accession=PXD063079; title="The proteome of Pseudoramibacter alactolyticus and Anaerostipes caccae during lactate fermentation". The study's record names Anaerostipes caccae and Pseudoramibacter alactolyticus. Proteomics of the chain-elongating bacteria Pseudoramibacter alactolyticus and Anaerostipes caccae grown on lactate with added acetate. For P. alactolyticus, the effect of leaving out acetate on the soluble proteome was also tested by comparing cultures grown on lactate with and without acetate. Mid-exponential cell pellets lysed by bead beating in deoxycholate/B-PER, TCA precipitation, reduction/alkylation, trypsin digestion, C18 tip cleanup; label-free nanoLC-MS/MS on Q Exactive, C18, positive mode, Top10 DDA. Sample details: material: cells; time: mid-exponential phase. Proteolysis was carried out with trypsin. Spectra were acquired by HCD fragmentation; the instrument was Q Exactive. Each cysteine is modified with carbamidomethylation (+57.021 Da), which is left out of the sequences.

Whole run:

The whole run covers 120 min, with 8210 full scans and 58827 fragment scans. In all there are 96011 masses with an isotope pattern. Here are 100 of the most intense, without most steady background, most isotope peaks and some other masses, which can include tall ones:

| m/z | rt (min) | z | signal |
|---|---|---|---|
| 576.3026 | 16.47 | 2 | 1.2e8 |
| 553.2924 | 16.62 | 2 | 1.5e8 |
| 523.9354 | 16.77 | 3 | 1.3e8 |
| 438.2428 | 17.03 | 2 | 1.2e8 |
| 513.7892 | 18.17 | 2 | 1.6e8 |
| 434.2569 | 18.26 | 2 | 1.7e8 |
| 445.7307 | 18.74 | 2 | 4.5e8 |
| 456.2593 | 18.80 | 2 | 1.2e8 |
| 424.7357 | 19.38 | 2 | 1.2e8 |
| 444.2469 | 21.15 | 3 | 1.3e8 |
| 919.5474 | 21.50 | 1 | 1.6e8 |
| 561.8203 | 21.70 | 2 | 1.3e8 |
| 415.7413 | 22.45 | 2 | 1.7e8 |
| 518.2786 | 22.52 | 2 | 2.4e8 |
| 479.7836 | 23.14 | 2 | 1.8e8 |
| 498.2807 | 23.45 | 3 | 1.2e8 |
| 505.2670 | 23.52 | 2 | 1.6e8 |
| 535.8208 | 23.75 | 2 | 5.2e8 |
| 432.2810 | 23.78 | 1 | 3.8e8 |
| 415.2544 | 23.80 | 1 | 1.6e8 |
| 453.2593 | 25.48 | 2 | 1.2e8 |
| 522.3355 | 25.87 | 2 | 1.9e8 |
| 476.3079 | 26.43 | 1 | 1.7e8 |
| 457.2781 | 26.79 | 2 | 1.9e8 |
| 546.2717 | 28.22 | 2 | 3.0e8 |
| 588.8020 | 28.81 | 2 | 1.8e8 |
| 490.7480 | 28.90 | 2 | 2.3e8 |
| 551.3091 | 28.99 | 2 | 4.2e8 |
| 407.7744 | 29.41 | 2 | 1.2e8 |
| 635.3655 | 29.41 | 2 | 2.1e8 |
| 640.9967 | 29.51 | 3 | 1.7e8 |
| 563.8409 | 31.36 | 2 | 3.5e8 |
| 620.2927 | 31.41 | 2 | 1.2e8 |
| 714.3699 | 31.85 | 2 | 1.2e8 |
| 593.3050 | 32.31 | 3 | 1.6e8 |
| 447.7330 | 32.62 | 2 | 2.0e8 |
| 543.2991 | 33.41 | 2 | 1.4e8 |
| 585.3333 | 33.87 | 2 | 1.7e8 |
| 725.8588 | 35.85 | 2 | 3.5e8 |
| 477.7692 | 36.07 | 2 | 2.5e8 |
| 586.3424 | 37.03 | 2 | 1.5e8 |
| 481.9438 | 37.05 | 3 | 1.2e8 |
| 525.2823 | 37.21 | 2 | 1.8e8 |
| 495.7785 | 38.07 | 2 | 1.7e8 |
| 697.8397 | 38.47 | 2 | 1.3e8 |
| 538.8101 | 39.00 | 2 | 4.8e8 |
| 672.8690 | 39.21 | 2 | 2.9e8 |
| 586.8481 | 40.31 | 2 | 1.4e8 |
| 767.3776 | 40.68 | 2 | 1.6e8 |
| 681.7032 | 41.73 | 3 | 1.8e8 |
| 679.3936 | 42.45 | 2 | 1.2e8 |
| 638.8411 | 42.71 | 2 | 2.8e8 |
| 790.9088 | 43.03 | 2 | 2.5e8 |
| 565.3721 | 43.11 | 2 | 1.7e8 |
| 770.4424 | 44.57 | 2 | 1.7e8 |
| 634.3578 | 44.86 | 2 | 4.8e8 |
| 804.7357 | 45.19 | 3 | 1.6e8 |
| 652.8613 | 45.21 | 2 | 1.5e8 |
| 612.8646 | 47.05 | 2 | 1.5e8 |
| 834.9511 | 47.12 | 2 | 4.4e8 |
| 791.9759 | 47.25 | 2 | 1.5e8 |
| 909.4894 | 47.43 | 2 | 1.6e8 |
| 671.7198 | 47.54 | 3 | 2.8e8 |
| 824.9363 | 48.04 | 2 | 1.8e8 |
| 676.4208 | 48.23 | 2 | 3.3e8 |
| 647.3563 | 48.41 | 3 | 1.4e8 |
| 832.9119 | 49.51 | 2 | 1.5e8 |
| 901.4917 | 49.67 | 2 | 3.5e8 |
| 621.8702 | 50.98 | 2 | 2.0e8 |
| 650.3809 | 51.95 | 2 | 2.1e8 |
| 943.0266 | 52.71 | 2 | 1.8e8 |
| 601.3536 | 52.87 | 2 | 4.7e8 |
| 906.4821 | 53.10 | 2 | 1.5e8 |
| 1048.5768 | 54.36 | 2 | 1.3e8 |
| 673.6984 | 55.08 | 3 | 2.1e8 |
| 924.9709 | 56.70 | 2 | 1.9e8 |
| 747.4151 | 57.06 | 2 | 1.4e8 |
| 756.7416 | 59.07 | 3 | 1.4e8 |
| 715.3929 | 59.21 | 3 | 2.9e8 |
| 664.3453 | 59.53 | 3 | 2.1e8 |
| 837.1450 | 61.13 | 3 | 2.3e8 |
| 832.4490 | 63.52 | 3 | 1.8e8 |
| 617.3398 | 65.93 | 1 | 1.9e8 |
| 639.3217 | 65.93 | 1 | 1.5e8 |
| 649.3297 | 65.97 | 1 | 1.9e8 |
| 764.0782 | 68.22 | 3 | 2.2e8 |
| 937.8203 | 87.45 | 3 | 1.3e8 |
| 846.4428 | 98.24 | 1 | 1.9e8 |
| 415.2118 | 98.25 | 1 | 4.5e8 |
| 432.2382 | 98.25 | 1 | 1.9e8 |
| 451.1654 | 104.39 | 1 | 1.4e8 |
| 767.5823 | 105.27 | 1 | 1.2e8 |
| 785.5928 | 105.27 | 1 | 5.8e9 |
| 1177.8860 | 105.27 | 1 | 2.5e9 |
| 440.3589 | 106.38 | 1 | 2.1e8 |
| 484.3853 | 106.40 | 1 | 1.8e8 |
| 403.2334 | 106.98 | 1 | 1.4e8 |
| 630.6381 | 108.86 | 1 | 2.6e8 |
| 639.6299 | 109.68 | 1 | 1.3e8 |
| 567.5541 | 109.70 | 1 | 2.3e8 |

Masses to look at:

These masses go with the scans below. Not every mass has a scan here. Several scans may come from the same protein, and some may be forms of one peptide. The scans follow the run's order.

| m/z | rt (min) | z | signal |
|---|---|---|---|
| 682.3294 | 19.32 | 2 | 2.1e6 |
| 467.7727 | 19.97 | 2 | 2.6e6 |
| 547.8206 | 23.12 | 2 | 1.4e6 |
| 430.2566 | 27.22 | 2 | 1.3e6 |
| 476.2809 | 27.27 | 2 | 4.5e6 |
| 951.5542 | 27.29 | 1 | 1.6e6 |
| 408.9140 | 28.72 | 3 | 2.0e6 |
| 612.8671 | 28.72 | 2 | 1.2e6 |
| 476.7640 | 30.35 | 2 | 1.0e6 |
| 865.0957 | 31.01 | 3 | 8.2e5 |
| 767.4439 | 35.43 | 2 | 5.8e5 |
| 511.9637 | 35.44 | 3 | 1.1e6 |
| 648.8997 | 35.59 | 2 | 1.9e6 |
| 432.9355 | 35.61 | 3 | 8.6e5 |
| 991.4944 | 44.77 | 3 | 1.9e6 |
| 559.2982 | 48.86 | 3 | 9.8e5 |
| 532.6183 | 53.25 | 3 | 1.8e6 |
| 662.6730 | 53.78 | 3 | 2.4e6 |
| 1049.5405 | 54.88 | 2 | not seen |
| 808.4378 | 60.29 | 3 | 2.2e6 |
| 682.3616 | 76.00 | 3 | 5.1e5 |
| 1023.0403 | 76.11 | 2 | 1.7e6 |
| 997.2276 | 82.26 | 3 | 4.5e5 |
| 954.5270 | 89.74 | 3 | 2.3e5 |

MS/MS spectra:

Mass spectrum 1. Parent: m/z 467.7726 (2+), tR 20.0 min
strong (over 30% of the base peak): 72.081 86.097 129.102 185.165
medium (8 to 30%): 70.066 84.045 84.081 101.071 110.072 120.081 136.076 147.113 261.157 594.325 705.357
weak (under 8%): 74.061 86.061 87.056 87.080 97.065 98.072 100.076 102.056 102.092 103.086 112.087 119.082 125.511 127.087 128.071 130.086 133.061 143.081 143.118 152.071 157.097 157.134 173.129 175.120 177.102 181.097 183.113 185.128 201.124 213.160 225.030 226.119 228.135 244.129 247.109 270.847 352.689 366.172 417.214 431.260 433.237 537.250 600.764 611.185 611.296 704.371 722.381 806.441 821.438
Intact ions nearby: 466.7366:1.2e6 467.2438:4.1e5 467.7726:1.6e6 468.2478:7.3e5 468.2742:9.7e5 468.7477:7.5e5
Peak assignments: y1 = 147.113, y2 = 261.157, y4 = 431.260, y5 = 594.325, y6 = 722.381, y7 = 821.438, b2 = 213.160, y1-H2O = 129.102, y1-NH3 = 130.086, y2-NH3 = 244.129, y6-NH3 = 705.357, a2 = 185.165, int. VQ = 228.135, Imm-V = 72.081, Imm-Q-NH3 = 84.045, Imm-K-NH3 = 84.081, Imm-L/I = 86.097, Imm-N = 87.056, Imm-Q = 101.071, Imm-Y = 136.076
Putative peptide: LVQYGLNK - high
From: Galactose-1-phosphate uridylyltransferase (galT, B0MBH9, Anaerostipes caccae)

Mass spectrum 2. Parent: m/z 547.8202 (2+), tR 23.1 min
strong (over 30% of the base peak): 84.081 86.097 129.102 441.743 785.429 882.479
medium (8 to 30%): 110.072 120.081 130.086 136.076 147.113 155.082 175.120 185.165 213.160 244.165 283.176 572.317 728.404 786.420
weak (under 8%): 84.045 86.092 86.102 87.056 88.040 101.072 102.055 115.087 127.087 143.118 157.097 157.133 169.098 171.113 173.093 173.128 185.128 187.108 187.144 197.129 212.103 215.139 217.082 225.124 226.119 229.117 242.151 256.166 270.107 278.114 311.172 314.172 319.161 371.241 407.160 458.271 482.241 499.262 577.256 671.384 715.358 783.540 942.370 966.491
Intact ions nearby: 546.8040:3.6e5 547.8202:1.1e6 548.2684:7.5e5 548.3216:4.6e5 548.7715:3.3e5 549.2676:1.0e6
Peak assignments: y1 = 175.120, y3 = 371.241, y4 = 458.271, y5 = 572.317, y6 = 671.384, y7 = 728.404, y8 = 785.429, y9 = 882.479, y9²⁺ = 441.743, b2 = 213.160, a2 = 185.165, int. PG-CO = 127.087, int. GV-CO = 129.102, int. PG = 155.082, int. GV = 157.097, int. PV = 197.129, int. PGG = 212.103, int. PGGV = 311.172, Imm-L/I = 86.097, Imm-N = 87.056
Putative peptide: VLPGGVNSPVR - fairly high
From: Glutamate-1-semialdehyde 2,1-aminomutase (hemL, B0MDD5, Anaerostipes caccae)

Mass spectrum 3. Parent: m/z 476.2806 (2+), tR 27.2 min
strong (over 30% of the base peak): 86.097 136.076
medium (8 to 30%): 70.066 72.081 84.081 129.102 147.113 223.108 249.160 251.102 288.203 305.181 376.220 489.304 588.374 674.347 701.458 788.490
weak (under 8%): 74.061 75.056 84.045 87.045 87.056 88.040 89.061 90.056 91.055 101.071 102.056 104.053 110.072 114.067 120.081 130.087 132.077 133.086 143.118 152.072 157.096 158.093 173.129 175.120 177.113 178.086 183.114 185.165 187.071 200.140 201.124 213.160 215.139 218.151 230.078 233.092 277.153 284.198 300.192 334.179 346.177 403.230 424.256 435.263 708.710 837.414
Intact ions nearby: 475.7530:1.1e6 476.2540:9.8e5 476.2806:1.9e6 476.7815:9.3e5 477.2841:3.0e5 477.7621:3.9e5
Peak assignments: y1 = 147.113, y2 = 218.151, y3 = 305.181, y4 = 376.220, y5 = 489.304, y6 = 588.374, y7 = 701.458, y8 = 788.490, b2 = 251.102, y1-H2O = 129.102, y1-NH3 = 130.087, y2-H2O = 200.140, y2-NH3 = 201.124, b2-H2O = 233.092, b3-H2O = 346.177, a2 = 223.108, int. LV-CO = 185.165, int. LV = 213.160, int. VIA = 284.198, int. SLV = 300.192, Imm-V = 72.081, Imm-K-NH3 = 84.081, Imm-L/I = 86.097, Imm-Y = 136.076
Putative peptide: YSLVIASAK - high
From: DNA-directed RNA polymerase subunit omega (rpoZ, B0ME83, Anaerostipes caccae)

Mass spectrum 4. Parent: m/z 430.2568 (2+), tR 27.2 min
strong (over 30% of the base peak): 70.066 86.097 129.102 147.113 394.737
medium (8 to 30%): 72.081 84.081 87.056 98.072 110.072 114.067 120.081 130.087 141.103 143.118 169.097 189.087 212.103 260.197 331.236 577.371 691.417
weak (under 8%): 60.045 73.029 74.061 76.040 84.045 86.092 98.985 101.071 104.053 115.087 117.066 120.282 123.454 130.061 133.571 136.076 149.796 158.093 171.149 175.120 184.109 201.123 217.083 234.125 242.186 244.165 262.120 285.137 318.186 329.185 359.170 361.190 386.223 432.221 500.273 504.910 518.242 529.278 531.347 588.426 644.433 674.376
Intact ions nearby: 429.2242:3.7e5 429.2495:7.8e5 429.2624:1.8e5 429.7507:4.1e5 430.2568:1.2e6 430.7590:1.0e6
Peak assignments: y1 = 147.113, y2 = 260.197, y3 = 331.236, y5 = 577.371, y6 = 691.417, y7²⁺ = 394.737, b2 = 169.097, b5 = 529.278, y1-H2O = 129.102, y1-NH3 = 130.087, y2-H2O = 242.186, y7-NH3²⁺ = 386.223, a2 = 141.103, int. PN-CO = 184.109, int. PN = 212.103, int. NF-CO = 234.125, int. NF = 262.120, int. PNF = 359.170, int. NFV = 361.190, int. NFVA = 432.221, Imm-P = 70.066, Imm-V = 72.081, Imm-K-NH3 = 84.081, Imm-L/I = 86.097, Imm-N = 87.056, Imm-F = 120.081
Putative peptide: APNFVALK - high
From: Elongation factor P (efp, E6MEV3, Pseudoramibacter alactolyticus)

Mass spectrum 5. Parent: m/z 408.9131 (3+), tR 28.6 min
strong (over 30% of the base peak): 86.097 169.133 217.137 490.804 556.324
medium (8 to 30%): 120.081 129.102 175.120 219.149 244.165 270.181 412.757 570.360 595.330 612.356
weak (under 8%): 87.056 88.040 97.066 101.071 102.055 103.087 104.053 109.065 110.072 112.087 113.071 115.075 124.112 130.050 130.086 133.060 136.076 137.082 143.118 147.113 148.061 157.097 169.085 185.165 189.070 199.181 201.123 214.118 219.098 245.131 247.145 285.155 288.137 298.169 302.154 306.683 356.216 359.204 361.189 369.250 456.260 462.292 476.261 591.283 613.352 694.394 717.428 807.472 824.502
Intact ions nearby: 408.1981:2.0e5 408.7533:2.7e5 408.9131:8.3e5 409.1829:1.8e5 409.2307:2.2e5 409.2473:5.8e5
Peak assignments: y1 = 175.120, y3 = 359.204, y5 = 612.356, y5²⁺ = 306.683, y6²⁺ = 356.216, y7 = 824.502, y7²⁺ = 412.757, y8²⁺ = 462.292, y9²⁺ = 490.804, y10²⁺ = 556.324, b2 = 245.131, b3 = 302.154, y5-NH3 = 595.330, y5-NH3²⁺ = 298.169, y6-NH3 = 694.394, y7-NH3 = 807.472, a2 = 217.137, int. GV-CO = 129.102, int. GV = 157.097, int. MG = 189.070, int. GVL = 270.181, int. MGV = 288.137, int. GVLV = 369.250, Imm-L/I = 86.097, Imm-M = 104.053, Imm-R-NH3 = 112.087
Putative peptide: LMGVLVPRPSR - high
From: Galactose-1-phosphate uridylyltransferase (galT, B0MBH9, Anaerostipes caccae)

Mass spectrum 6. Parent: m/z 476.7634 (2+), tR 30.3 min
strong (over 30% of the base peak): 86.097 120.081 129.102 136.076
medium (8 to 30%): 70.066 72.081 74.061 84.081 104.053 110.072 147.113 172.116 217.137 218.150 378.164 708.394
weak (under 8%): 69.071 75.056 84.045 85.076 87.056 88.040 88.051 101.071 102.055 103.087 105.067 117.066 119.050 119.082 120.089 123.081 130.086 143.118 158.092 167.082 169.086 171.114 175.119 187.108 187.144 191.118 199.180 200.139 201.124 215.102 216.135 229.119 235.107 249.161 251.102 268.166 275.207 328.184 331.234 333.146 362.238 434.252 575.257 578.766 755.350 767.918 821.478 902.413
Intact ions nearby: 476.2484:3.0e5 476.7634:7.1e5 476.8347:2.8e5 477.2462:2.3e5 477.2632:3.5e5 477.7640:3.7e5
Peak assignments: y1 = 147.113, y2 = 218.150, y3 = 331.234, y6 = 708.394, y7 = 821.478, y1-H2O = 129.102, y1-NH3 = 130.086, y2-H2O = 200.139, y2-NH3 = 201.124, a2 = 217.137, int. DV-CO = 187.108, int. DV = 215.102, int. ID = 229.119, int. IDV = 328.184, int. DVY = 378.164, Imm-V = 72.081, Imm-K-NH3 = 84.081, Imm-L/I = 86.097, Imm-D = 88.040, Imm-M = 104.053, Imm-Y = 136.076
Putative peptide: MIDVYIAK - fairly high
From: Galactose-1-phosphate uridylyltransferase (galT, B0MBH9, Anaerostipes caccae)

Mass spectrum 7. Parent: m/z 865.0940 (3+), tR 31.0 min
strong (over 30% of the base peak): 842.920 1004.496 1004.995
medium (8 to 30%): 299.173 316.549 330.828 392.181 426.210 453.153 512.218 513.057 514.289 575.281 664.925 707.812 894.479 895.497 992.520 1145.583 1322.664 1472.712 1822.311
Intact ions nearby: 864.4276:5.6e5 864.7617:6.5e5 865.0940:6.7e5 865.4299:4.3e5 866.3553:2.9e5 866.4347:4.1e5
Peak assignments: -
Putative peptide: unidentified

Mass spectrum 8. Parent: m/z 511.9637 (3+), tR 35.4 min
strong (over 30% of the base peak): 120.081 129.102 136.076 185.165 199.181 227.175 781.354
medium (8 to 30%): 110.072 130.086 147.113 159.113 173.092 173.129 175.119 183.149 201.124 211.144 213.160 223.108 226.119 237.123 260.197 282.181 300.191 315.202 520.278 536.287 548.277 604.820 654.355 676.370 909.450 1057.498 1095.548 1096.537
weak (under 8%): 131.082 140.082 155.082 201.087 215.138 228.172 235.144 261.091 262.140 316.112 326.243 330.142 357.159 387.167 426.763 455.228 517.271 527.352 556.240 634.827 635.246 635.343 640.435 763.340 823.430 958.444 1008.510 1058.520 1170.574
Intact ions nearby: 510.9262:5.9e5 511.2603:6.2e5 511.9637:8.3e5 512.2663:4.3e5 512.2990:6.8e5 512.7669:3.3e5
Peak assignments: y1 = 147.113, y2 = 262.140, y4 = 556.240, y6 = 781.354, y7 = 909.450, y7²⁺ = 455.228, y8 = 1008.510, y9 = 1095.548, y9²⁺ = 548.277, y10²⁺ = 604.820, y11²⁺ = 654.355, b2 = 227.175, b3 = 326.243, y1-H2O = 129.102, y1-NH3 = 130.086, y6-H2O = 763.340, a2 = 199.181, int. VLS-H2O = 282.181, int. VLS = 300.191, int. SVK = 315.202, int. PQM = 357.159, int. PQMYD = 635.246, Imm-Y = 136.076
Putative peptide: IIVLSVKPQMYDK - high
From: Pyrroline-5-carboxylate reductase (proC, B0M9S6, Anaerostipes caccae)

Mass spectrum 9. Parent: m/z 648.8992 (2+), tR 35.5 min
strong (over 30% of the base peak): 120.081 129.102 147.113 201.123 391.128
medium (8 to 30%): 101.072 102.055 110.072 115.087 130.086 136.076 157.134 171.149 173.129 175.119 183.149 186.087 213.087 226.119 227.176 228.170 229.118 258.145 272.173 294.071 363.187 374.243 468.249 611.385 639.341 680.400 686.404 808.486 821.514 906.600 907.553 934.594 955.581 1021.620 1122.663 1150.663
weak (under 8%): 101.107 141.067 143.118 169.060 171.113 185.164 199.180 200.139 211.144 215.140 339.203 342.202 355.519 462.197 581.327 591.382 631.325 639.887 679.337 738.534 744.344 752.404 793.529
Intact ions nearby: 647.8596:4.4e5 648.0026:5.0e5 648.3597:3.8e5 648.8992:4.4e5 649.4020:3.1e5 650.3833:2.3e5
Peak assignments: y1 = 147.113, y3 = 363.187, y6 = 686.404, y8 = 955.581, y10²⁺ = 591.382, b2 = 229.118, b3 = 342.202, b5 = 611.385, b7 = 821.514, b8 = 934.594, b9 = 1021.620, b10 = 1150.663, y1-H2O = 129.102, y1-NH3 = 130.086, y2-H2O = 258.145, a2 = 201.123, a7 = 793.529, parent-H2O²⁺ = 639.887, Imm-K = 101.107, Imm-E = 102.055
Putative peptide: DIIIRPIISEK - high
From: Large ribosomal subunit protein uL23 (rplW, E6MHM4, Pseudoramibacter alactolyticus)

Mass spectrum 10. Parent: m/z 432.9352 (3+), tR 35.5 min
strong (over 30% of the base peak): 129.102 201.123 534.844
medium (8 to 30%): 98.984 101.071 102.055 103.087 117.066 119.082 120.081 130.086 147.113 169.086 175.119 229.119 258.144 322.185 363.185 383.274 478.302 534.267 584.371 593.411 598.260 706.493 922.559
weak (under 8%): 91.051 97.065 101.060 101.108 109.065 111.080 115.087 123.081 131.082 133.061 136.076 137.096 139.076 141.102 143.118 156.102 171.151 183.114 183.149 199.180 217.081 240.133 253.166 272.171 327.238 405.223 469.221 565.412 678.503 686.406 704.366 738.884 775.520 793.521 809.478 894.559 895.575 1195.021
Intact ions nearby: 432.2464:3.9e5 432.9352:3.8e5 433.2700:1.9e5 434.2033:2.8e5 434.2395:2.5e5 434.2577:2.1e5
Same neutral mass as scan 9, in a different charge state and at about the same time. Recurring here: scan 9's b2, y1, y3 and y6.
Peak assignments: y1 = 147.113, y3 = 363.185, y6 = 686.406, y8²⁺ = 478.302, y9²⁺ = 534.844, b2 = 229.119, y1-H2O = 129.102, y1-NH3 = 130.086, y2-H2O = 258.144, a2 = 201.123, int. IIR = 383.274, Imm-K = 101.108, Imm-E = 102.055
Putative peptide: DIIIRPIISEK - high
From: Large ribosomal subunit protein uL23 (rplW, E6MHM4, Pseudoramibacter alactolyticus)

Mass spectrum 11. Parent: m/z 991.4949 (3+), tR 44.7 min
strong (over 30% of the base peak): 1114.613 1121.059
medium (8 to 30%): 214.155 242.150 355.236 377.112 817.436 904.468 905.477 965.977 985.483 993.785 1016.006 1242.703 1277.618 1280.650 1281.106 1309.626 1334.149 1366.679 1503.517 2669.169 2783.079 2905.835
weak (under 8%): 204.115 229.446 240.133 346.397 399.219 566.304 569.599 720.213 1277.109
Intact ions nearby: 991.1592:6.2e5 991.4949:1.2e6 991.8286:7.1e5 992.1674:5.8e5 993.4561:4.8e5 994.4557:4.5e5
Peak assignments: y7 = 817.436, y8 = 904.468, y10 = 1114.613, y11 = 1242.703, y18²⁺ = 1016.006, y20²⁺ = 1121.059, b2 = 242.150, b3 = 355.236, b6-H2O = 566.304, a2 = 214.155, parent-NH3³⁺ = 985.483, int. GGDM[Oxidation] = 377.112, y8 M+1 = 905.477
Putative peptide: QLIGGDM[Oxidation]PLTEDADEQKPLSTAVEEIR selected as M+1 - fairly high
From: DNA-directed RNA polymerase subunit omega (rpoZ, B0ME83, Anaerostipes caccae)

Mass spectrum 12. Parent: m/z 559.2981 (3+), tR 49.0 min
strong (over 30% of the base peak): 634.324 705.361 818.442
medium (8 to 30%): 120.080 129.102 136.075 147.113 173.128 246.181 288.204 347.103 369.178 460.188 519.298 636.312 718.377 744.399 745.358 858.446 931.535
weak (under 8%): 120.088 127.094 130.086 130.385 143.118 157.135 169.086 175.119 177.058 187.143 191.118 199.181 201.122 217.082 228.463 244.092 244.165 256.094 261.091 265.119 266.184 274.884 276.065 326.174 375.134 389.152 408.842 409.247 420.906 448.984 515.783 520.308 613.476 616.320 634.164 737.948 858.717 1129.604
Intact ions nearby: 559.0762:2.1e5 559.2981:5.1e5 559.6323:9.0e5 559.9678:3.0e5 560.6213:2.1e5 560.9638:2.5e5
Peak assignments: y1 = 147.113, y2 = 246.181, y4 = 519.298, y5 = 634.324, y6 = 705.361, y7 = 818.442, y8 = 931.535, b5 = 616.320, b6 = 745.358, b7 = 858.446, y1-H2O = 129.102, y1-NH3 = 130.086, int. NE = 244.092, int. EM = 261.091, int. DC = 276.065, int. ADC = 347.103, int. NEM = 375.134, int. DCL = 389.152, int. LADC = 460.188
Putative peptide: LKNEMELLADCLVK - high
From: Galactose-1-phosphate uridylyltransferase (galT, B0MBH9, Anaerostipes caccae)

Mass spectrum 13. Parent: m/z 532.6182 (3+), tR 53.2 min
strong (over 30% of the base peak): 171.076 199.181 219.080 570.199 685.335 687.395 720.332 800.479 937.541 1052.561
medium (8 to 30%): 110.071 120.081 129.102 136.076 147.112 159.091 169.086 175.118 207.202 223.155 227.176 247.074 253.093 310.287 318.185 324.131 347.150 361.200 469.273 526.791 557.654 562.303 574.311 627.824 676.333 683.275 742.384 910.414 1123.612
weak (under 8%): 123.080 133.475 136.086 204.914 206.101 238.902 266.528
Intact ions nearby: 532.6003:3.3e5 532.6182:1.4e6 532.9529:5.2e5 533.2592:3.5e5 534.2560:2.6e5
Peak assignments: y1 = 175.118, y2 = 361.200, y4 = 574.311, y5 = 687.395, y6 = 800.479, y7 = 937.541, y7²⁺ = 469.273, y8 = 1052.561, y8²⁺ = 526.791, y9 = 1123.612, y9²⁺ = 562.303, y10²⁺ = 627.824, y11²⁺ = 685.335, b2 = 227.176, y11-H2O²⁺ = 676.333, a2 = 199.181, int. DM-CO = 219.080, int. DM = 247.074, int. DH = 253.093, int. ADH = 324.131, Imm-H = 110.071, Imm-W = 159.091
Putative peptide: LIDMADHILNVWR - high
From: Galactose-1-phosphate uridylyltransferase (galT, B0MBH9, Anaerostipes caccae)

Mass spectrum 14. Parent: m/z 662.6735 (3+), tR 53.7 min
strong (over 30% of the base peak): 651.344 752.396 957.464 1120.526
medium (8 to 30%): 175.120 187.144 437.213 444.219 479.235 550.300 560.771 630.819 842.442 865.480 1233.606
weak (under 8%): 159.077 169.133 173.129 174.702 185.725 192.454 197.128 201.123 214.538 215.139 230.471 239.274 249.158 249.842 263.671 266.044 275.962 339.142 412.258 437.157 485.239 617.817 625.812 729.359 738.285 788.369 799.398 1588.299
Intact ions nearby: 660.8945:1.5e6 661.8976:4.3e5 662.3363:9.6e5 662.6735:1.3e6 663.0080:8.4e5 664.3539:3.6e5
Peak assignments: y1 = 175.120, y3 = 437.213, y4 = 550.300, y5 = 651.344, y6 = 752.396, y7 = 865.480, b2 = 159.077, b4 = 444.219, b7 = 729.359, b8 = 842.442, b9 = 957.464, b9²⁺ = 479.235, b10 = 1120.526, b10²⁺ = 560.771, b11 = 1233.606, int. SL-CO = 173.129, int. IT-CO = 187.144, int. IT-H2O = 197.128, int. SL = 201.123, int. IT = 215.139
Putative peptide: SAERPTSLDYITTIFDR selected as M+1 - high
From: Acetyl-coenzyme A carboxylase carboxyl transferase subunit alpha (accA, B0MI47, Anaerostipes caccae)

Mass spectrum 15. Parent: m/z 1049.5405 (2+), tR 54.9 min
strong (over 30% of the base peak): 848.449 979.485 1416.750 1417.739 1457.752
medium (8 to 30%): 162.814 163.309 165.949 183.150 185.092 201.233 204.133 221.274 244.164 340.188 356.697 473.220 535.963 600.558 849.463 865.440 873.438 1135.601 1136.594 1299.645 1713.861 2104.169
Peak assignments: y2 = 204.133, y8 = 848.449, y9 = 979.485, y11 = 1135.601
Putative peptide: LGLTGAQGTYGVMPDLATFGK selected as M+1 - low
From: Glutamate-1-semialdehyde 2,1-aminomutase (hemL, B0MDD5, Anaerostipes caccae), if the peptide is right

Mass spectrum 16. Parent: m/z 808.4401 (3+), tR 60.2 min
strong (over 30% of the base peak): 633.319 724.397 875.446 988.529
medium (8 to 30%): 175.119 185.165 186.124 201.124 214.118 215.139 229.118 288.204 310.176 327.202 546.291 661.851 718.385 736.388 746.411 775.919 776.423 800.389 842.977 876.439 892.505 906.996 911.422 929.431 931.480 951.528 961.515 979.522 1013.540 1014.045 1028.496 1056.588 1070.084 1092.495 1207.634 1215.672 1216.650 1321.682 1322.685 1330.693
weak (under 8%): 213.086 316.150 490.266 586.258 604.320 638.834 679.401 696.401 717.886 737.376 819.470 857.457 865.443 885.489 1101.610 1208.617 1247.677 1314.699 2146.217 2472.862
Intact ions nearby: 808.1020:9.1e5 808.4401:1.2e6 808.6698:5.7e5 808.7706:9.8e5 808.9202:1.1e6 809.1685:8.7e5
Peak assignments: y1 = 175.119, y2 = 288.204, y4 = 546.291, y5 = 633.319, y6 = 746.411, y7 = 875.446, y8 = 988.529, y9 = 1101.610, y10 = 1215.672, y11 = 1330.693, b6 = 724.397, b8 = 892.505, b9 = 979.522, b9²⁺ = 490.266, b11 = 1207.634, b11²⁺ = 604.320, b12 = 1321.682, b13²⁺ = 717.886, b9-H2O = 961.515, a2 = 185.165, a6 = 696.401, a9 = 951.528, int. SI = 201.124, int. ID = 229.118, int. SID = 316.150, b13²⁺ M+1 = 718.385, b12 M+1 = 1322.685
Putative peptide: VIREPEPASIDNIIELSEEIR selected as M+1 - high
From: Acetyl-coenzyme A carboxylase carboxyl transferase subunit alpha (accA, B0MI47, Anaerostipes caccae)

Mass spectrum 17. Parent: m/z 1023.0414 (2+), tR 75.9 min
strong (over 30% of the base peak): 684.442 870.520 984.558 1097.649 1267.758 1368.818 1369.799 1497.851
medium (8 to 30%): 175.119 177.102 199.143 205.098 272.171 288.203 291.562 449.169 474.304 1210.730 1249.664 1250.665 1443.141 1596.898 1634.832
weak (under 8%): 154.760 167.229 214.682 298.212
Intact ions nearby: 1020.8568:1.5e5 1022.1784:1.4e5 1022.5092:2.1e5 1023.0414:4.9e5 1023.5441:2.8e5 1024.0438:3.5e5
Peak assignments: y1 = 175.119, y2 = 288.203, y4 = 474.304, y6 = 684.442, y7 = 870.520, y8 = 984.558, y9 = 1097.649, y10 = 1210.730, y11 = 1267.758, y12 = 1368.818, y13 = 1497.851, y14 = 1596.898, b2 = 205.098, b4 = 449.169, a2 = 177.102
Putative peptide: GFEDVETGILNWPLSVLR - high
From: Galactose-1-phosphate uridylyltransferase (galT, B0MBH9, Anaerostipes caccae)

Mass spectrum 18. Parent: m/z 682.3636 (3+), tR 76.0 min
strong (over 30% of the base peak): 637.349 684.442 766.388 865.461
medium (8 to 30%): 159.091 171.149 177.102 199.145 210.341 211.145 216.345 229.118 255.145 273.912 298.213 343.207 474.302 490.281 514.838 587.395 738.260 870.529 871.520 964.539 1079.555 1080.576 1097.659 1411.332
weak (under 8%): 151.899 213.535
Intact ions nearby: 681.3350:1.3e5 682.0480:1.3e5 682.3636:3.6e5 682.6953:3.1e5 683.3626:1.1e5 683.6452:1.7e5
The same neutral mass as scan 17, at another charge and at about the same time. Recurring here: that scan's y4, y6, y7 and y9.
Peak assignments: y4 = 474.302, y5 = 587.395, y6 = 684.442, y7 = 870.529, y9 = 1097.659, a2 = 177.102, Imm-W = 159.091
Putative peptide: GFEDVETGILNWPLSVLR - fairly high
From: Galactose-1-phosphate uridylyltransferase (galT, B0MBH9, Anaerostipes caccae)
Likely interfering peptide: VVVIGGGNVGLDVVEFFAPR, 3+, precursor 682.05. Ions: b2 = 199.145, b3 = 298.213, y4 = 490.281, y5 = 637.349, y7 = 865.461, y8 = 964.539

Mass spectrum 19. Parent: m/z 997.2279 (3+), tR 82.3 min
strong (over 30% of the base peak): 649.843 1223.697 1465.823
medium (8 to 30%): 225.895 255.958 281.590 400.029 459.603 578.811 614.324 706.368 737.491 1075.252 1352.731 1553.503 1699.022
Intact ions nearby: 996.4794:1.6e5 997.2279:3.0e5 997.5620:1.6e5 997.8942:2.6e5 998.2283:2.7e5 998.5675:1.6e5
Peak assignments: y12 = 1223.697, y13 = 1352.731, y14 = 1465.823, b10²⁺ = 578.811, b11²⁺ = 614.324, b12²⁺ = 649.843
Putative peptide: KLFEENPGQIAALIIEPVAANMGVVLPR - low
From: Glutamate-1-semialdehyde 2,1-aminomutase (hemL, B0MDD5, Anaerostipes caccae), if the peptide is right

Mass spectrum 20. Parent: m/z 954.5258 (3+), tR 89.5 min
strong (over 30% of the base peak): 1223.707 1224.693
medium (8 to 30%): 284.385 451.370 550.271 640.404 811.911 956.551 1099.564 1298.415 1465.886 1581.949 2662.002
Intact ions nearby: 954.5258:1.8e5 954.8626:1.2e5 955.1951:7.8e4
Peak assignments: y6 = 640.404, y9 = 956.551, y12 = 1223.707, b10 = 1099.564
Putative peptide: LFEENPGQIAALIIEPVAANMGVVLPR - low
From: Glutamate-1-semialdehyde 2,1-aminomutase (hemL, B0MDD5, Anaerostipes caccae), if the peptide is right

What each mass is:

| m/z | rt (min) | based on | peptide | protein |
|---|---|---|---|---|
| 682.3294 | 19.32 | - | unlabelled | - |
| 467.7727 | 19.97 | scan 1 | LVQYGLNK | galT |
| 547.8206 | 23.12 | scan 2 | VLPGGVNSPVR | hemL |
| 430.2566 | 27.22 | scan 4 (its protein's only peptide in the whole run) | APNFVALK | efp (rests on one peptide) |
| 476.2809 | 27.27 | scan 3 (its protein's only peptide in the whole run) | YSLVIASAK | rpoZ (rests on one peptide) |
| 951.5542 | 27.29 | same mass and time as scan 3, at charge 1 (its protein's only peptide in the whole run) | YSLVIASAK | rpoZ (rests on one peptide) |
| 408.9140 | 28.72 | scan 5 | LMGVLVPRPSR | galT |
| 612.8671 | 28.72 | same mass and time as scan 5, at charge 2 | LMGVLVPRPSR | galT |
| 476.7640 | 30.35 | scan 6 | MIDVYIAK | galT |
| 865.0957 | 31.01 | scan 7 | unlabelled | - |
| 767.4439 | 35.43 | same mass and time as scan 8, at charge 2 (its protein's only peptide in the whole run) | IIVLSVKPQMYDK | proC (rests on one peptide) |
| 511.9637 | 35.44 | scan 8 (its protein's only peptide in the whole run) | IIVLSVKPQMYDK | proC (rests on one peptide) |
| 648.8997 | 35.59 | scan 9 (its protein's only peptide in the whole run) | DIIIRPIISEK | rplW (rests on one peptide) |
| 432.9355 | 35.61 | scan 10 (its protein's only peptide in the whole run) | DIIIRPIISEK | rplW (rests on one peptide) |
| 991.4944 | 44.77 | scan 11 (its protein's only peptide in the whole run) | QLIGGDM[Oxidation]PLTEDADEQKPLSTAVEEIR selected as M+1 | rpoZ (rests on one peptide) |
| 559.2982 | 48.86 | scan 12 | LKNEMELLADCLVK | galT |
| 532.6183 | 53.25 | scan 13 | LIDMADHILNVWR | galT |
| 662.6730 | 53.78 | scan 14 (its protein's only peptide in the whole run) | SAERPTSLDYITTIFDR selected as M+1 | accA (rests on one peptide) |
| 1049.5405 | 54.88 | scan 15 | LGLTGAQGTYGVMPDLATFGK selected as M+1 (uncertain) | hemL, if the peptide is right |
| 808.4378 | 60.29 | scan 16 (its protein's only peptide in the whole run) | VIREPEPASIDNIIELSEEIR selected as M+1 | accA (rests on one peptide) |
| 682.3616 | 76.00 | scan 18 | GFEDVETGILNWPLSVLR | galT |
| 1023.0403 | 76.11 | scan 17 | GFEDVETGILNWPLSVLR | galT |
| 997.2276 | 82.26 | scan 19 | KLFEENPGQIAALIIEPVAANMGVVLPR (uncertain) | hemL, if the peptide is right |
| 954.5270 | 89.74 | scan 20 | LFEENPGQIAALIIEPVAANMGVVLPR (uncertain) | hemL, if the peptide is right |

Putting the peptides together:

- Scans 1, 5, 6, 12, 13, 17 and 18: 6 peptides of Galactose-1-phosphate uridylyltransferase (galT, B0MBH9, Anaerostipes caccae). These scans cover residues 1-16, 84-94, 294-311, 320-332 and 413-426 of its 500 residues.
- Scans 3 and 11: 2 peptides of DNA-directed RNA polymerase subunit omega (rpoZ, B0ME83, Anaerostipes caccae). These scans cover residues 18-26 and 30-56 of its 70 residues.
- Scans 14 and 16: 2 peptides of Acetyl-coenzyme A carboxylase carboxyl transferase subunit alpha (accA, B0MI47, Anaerostipes caccae). These scans cover residues 17-33 and 215-235 of its 264 residues.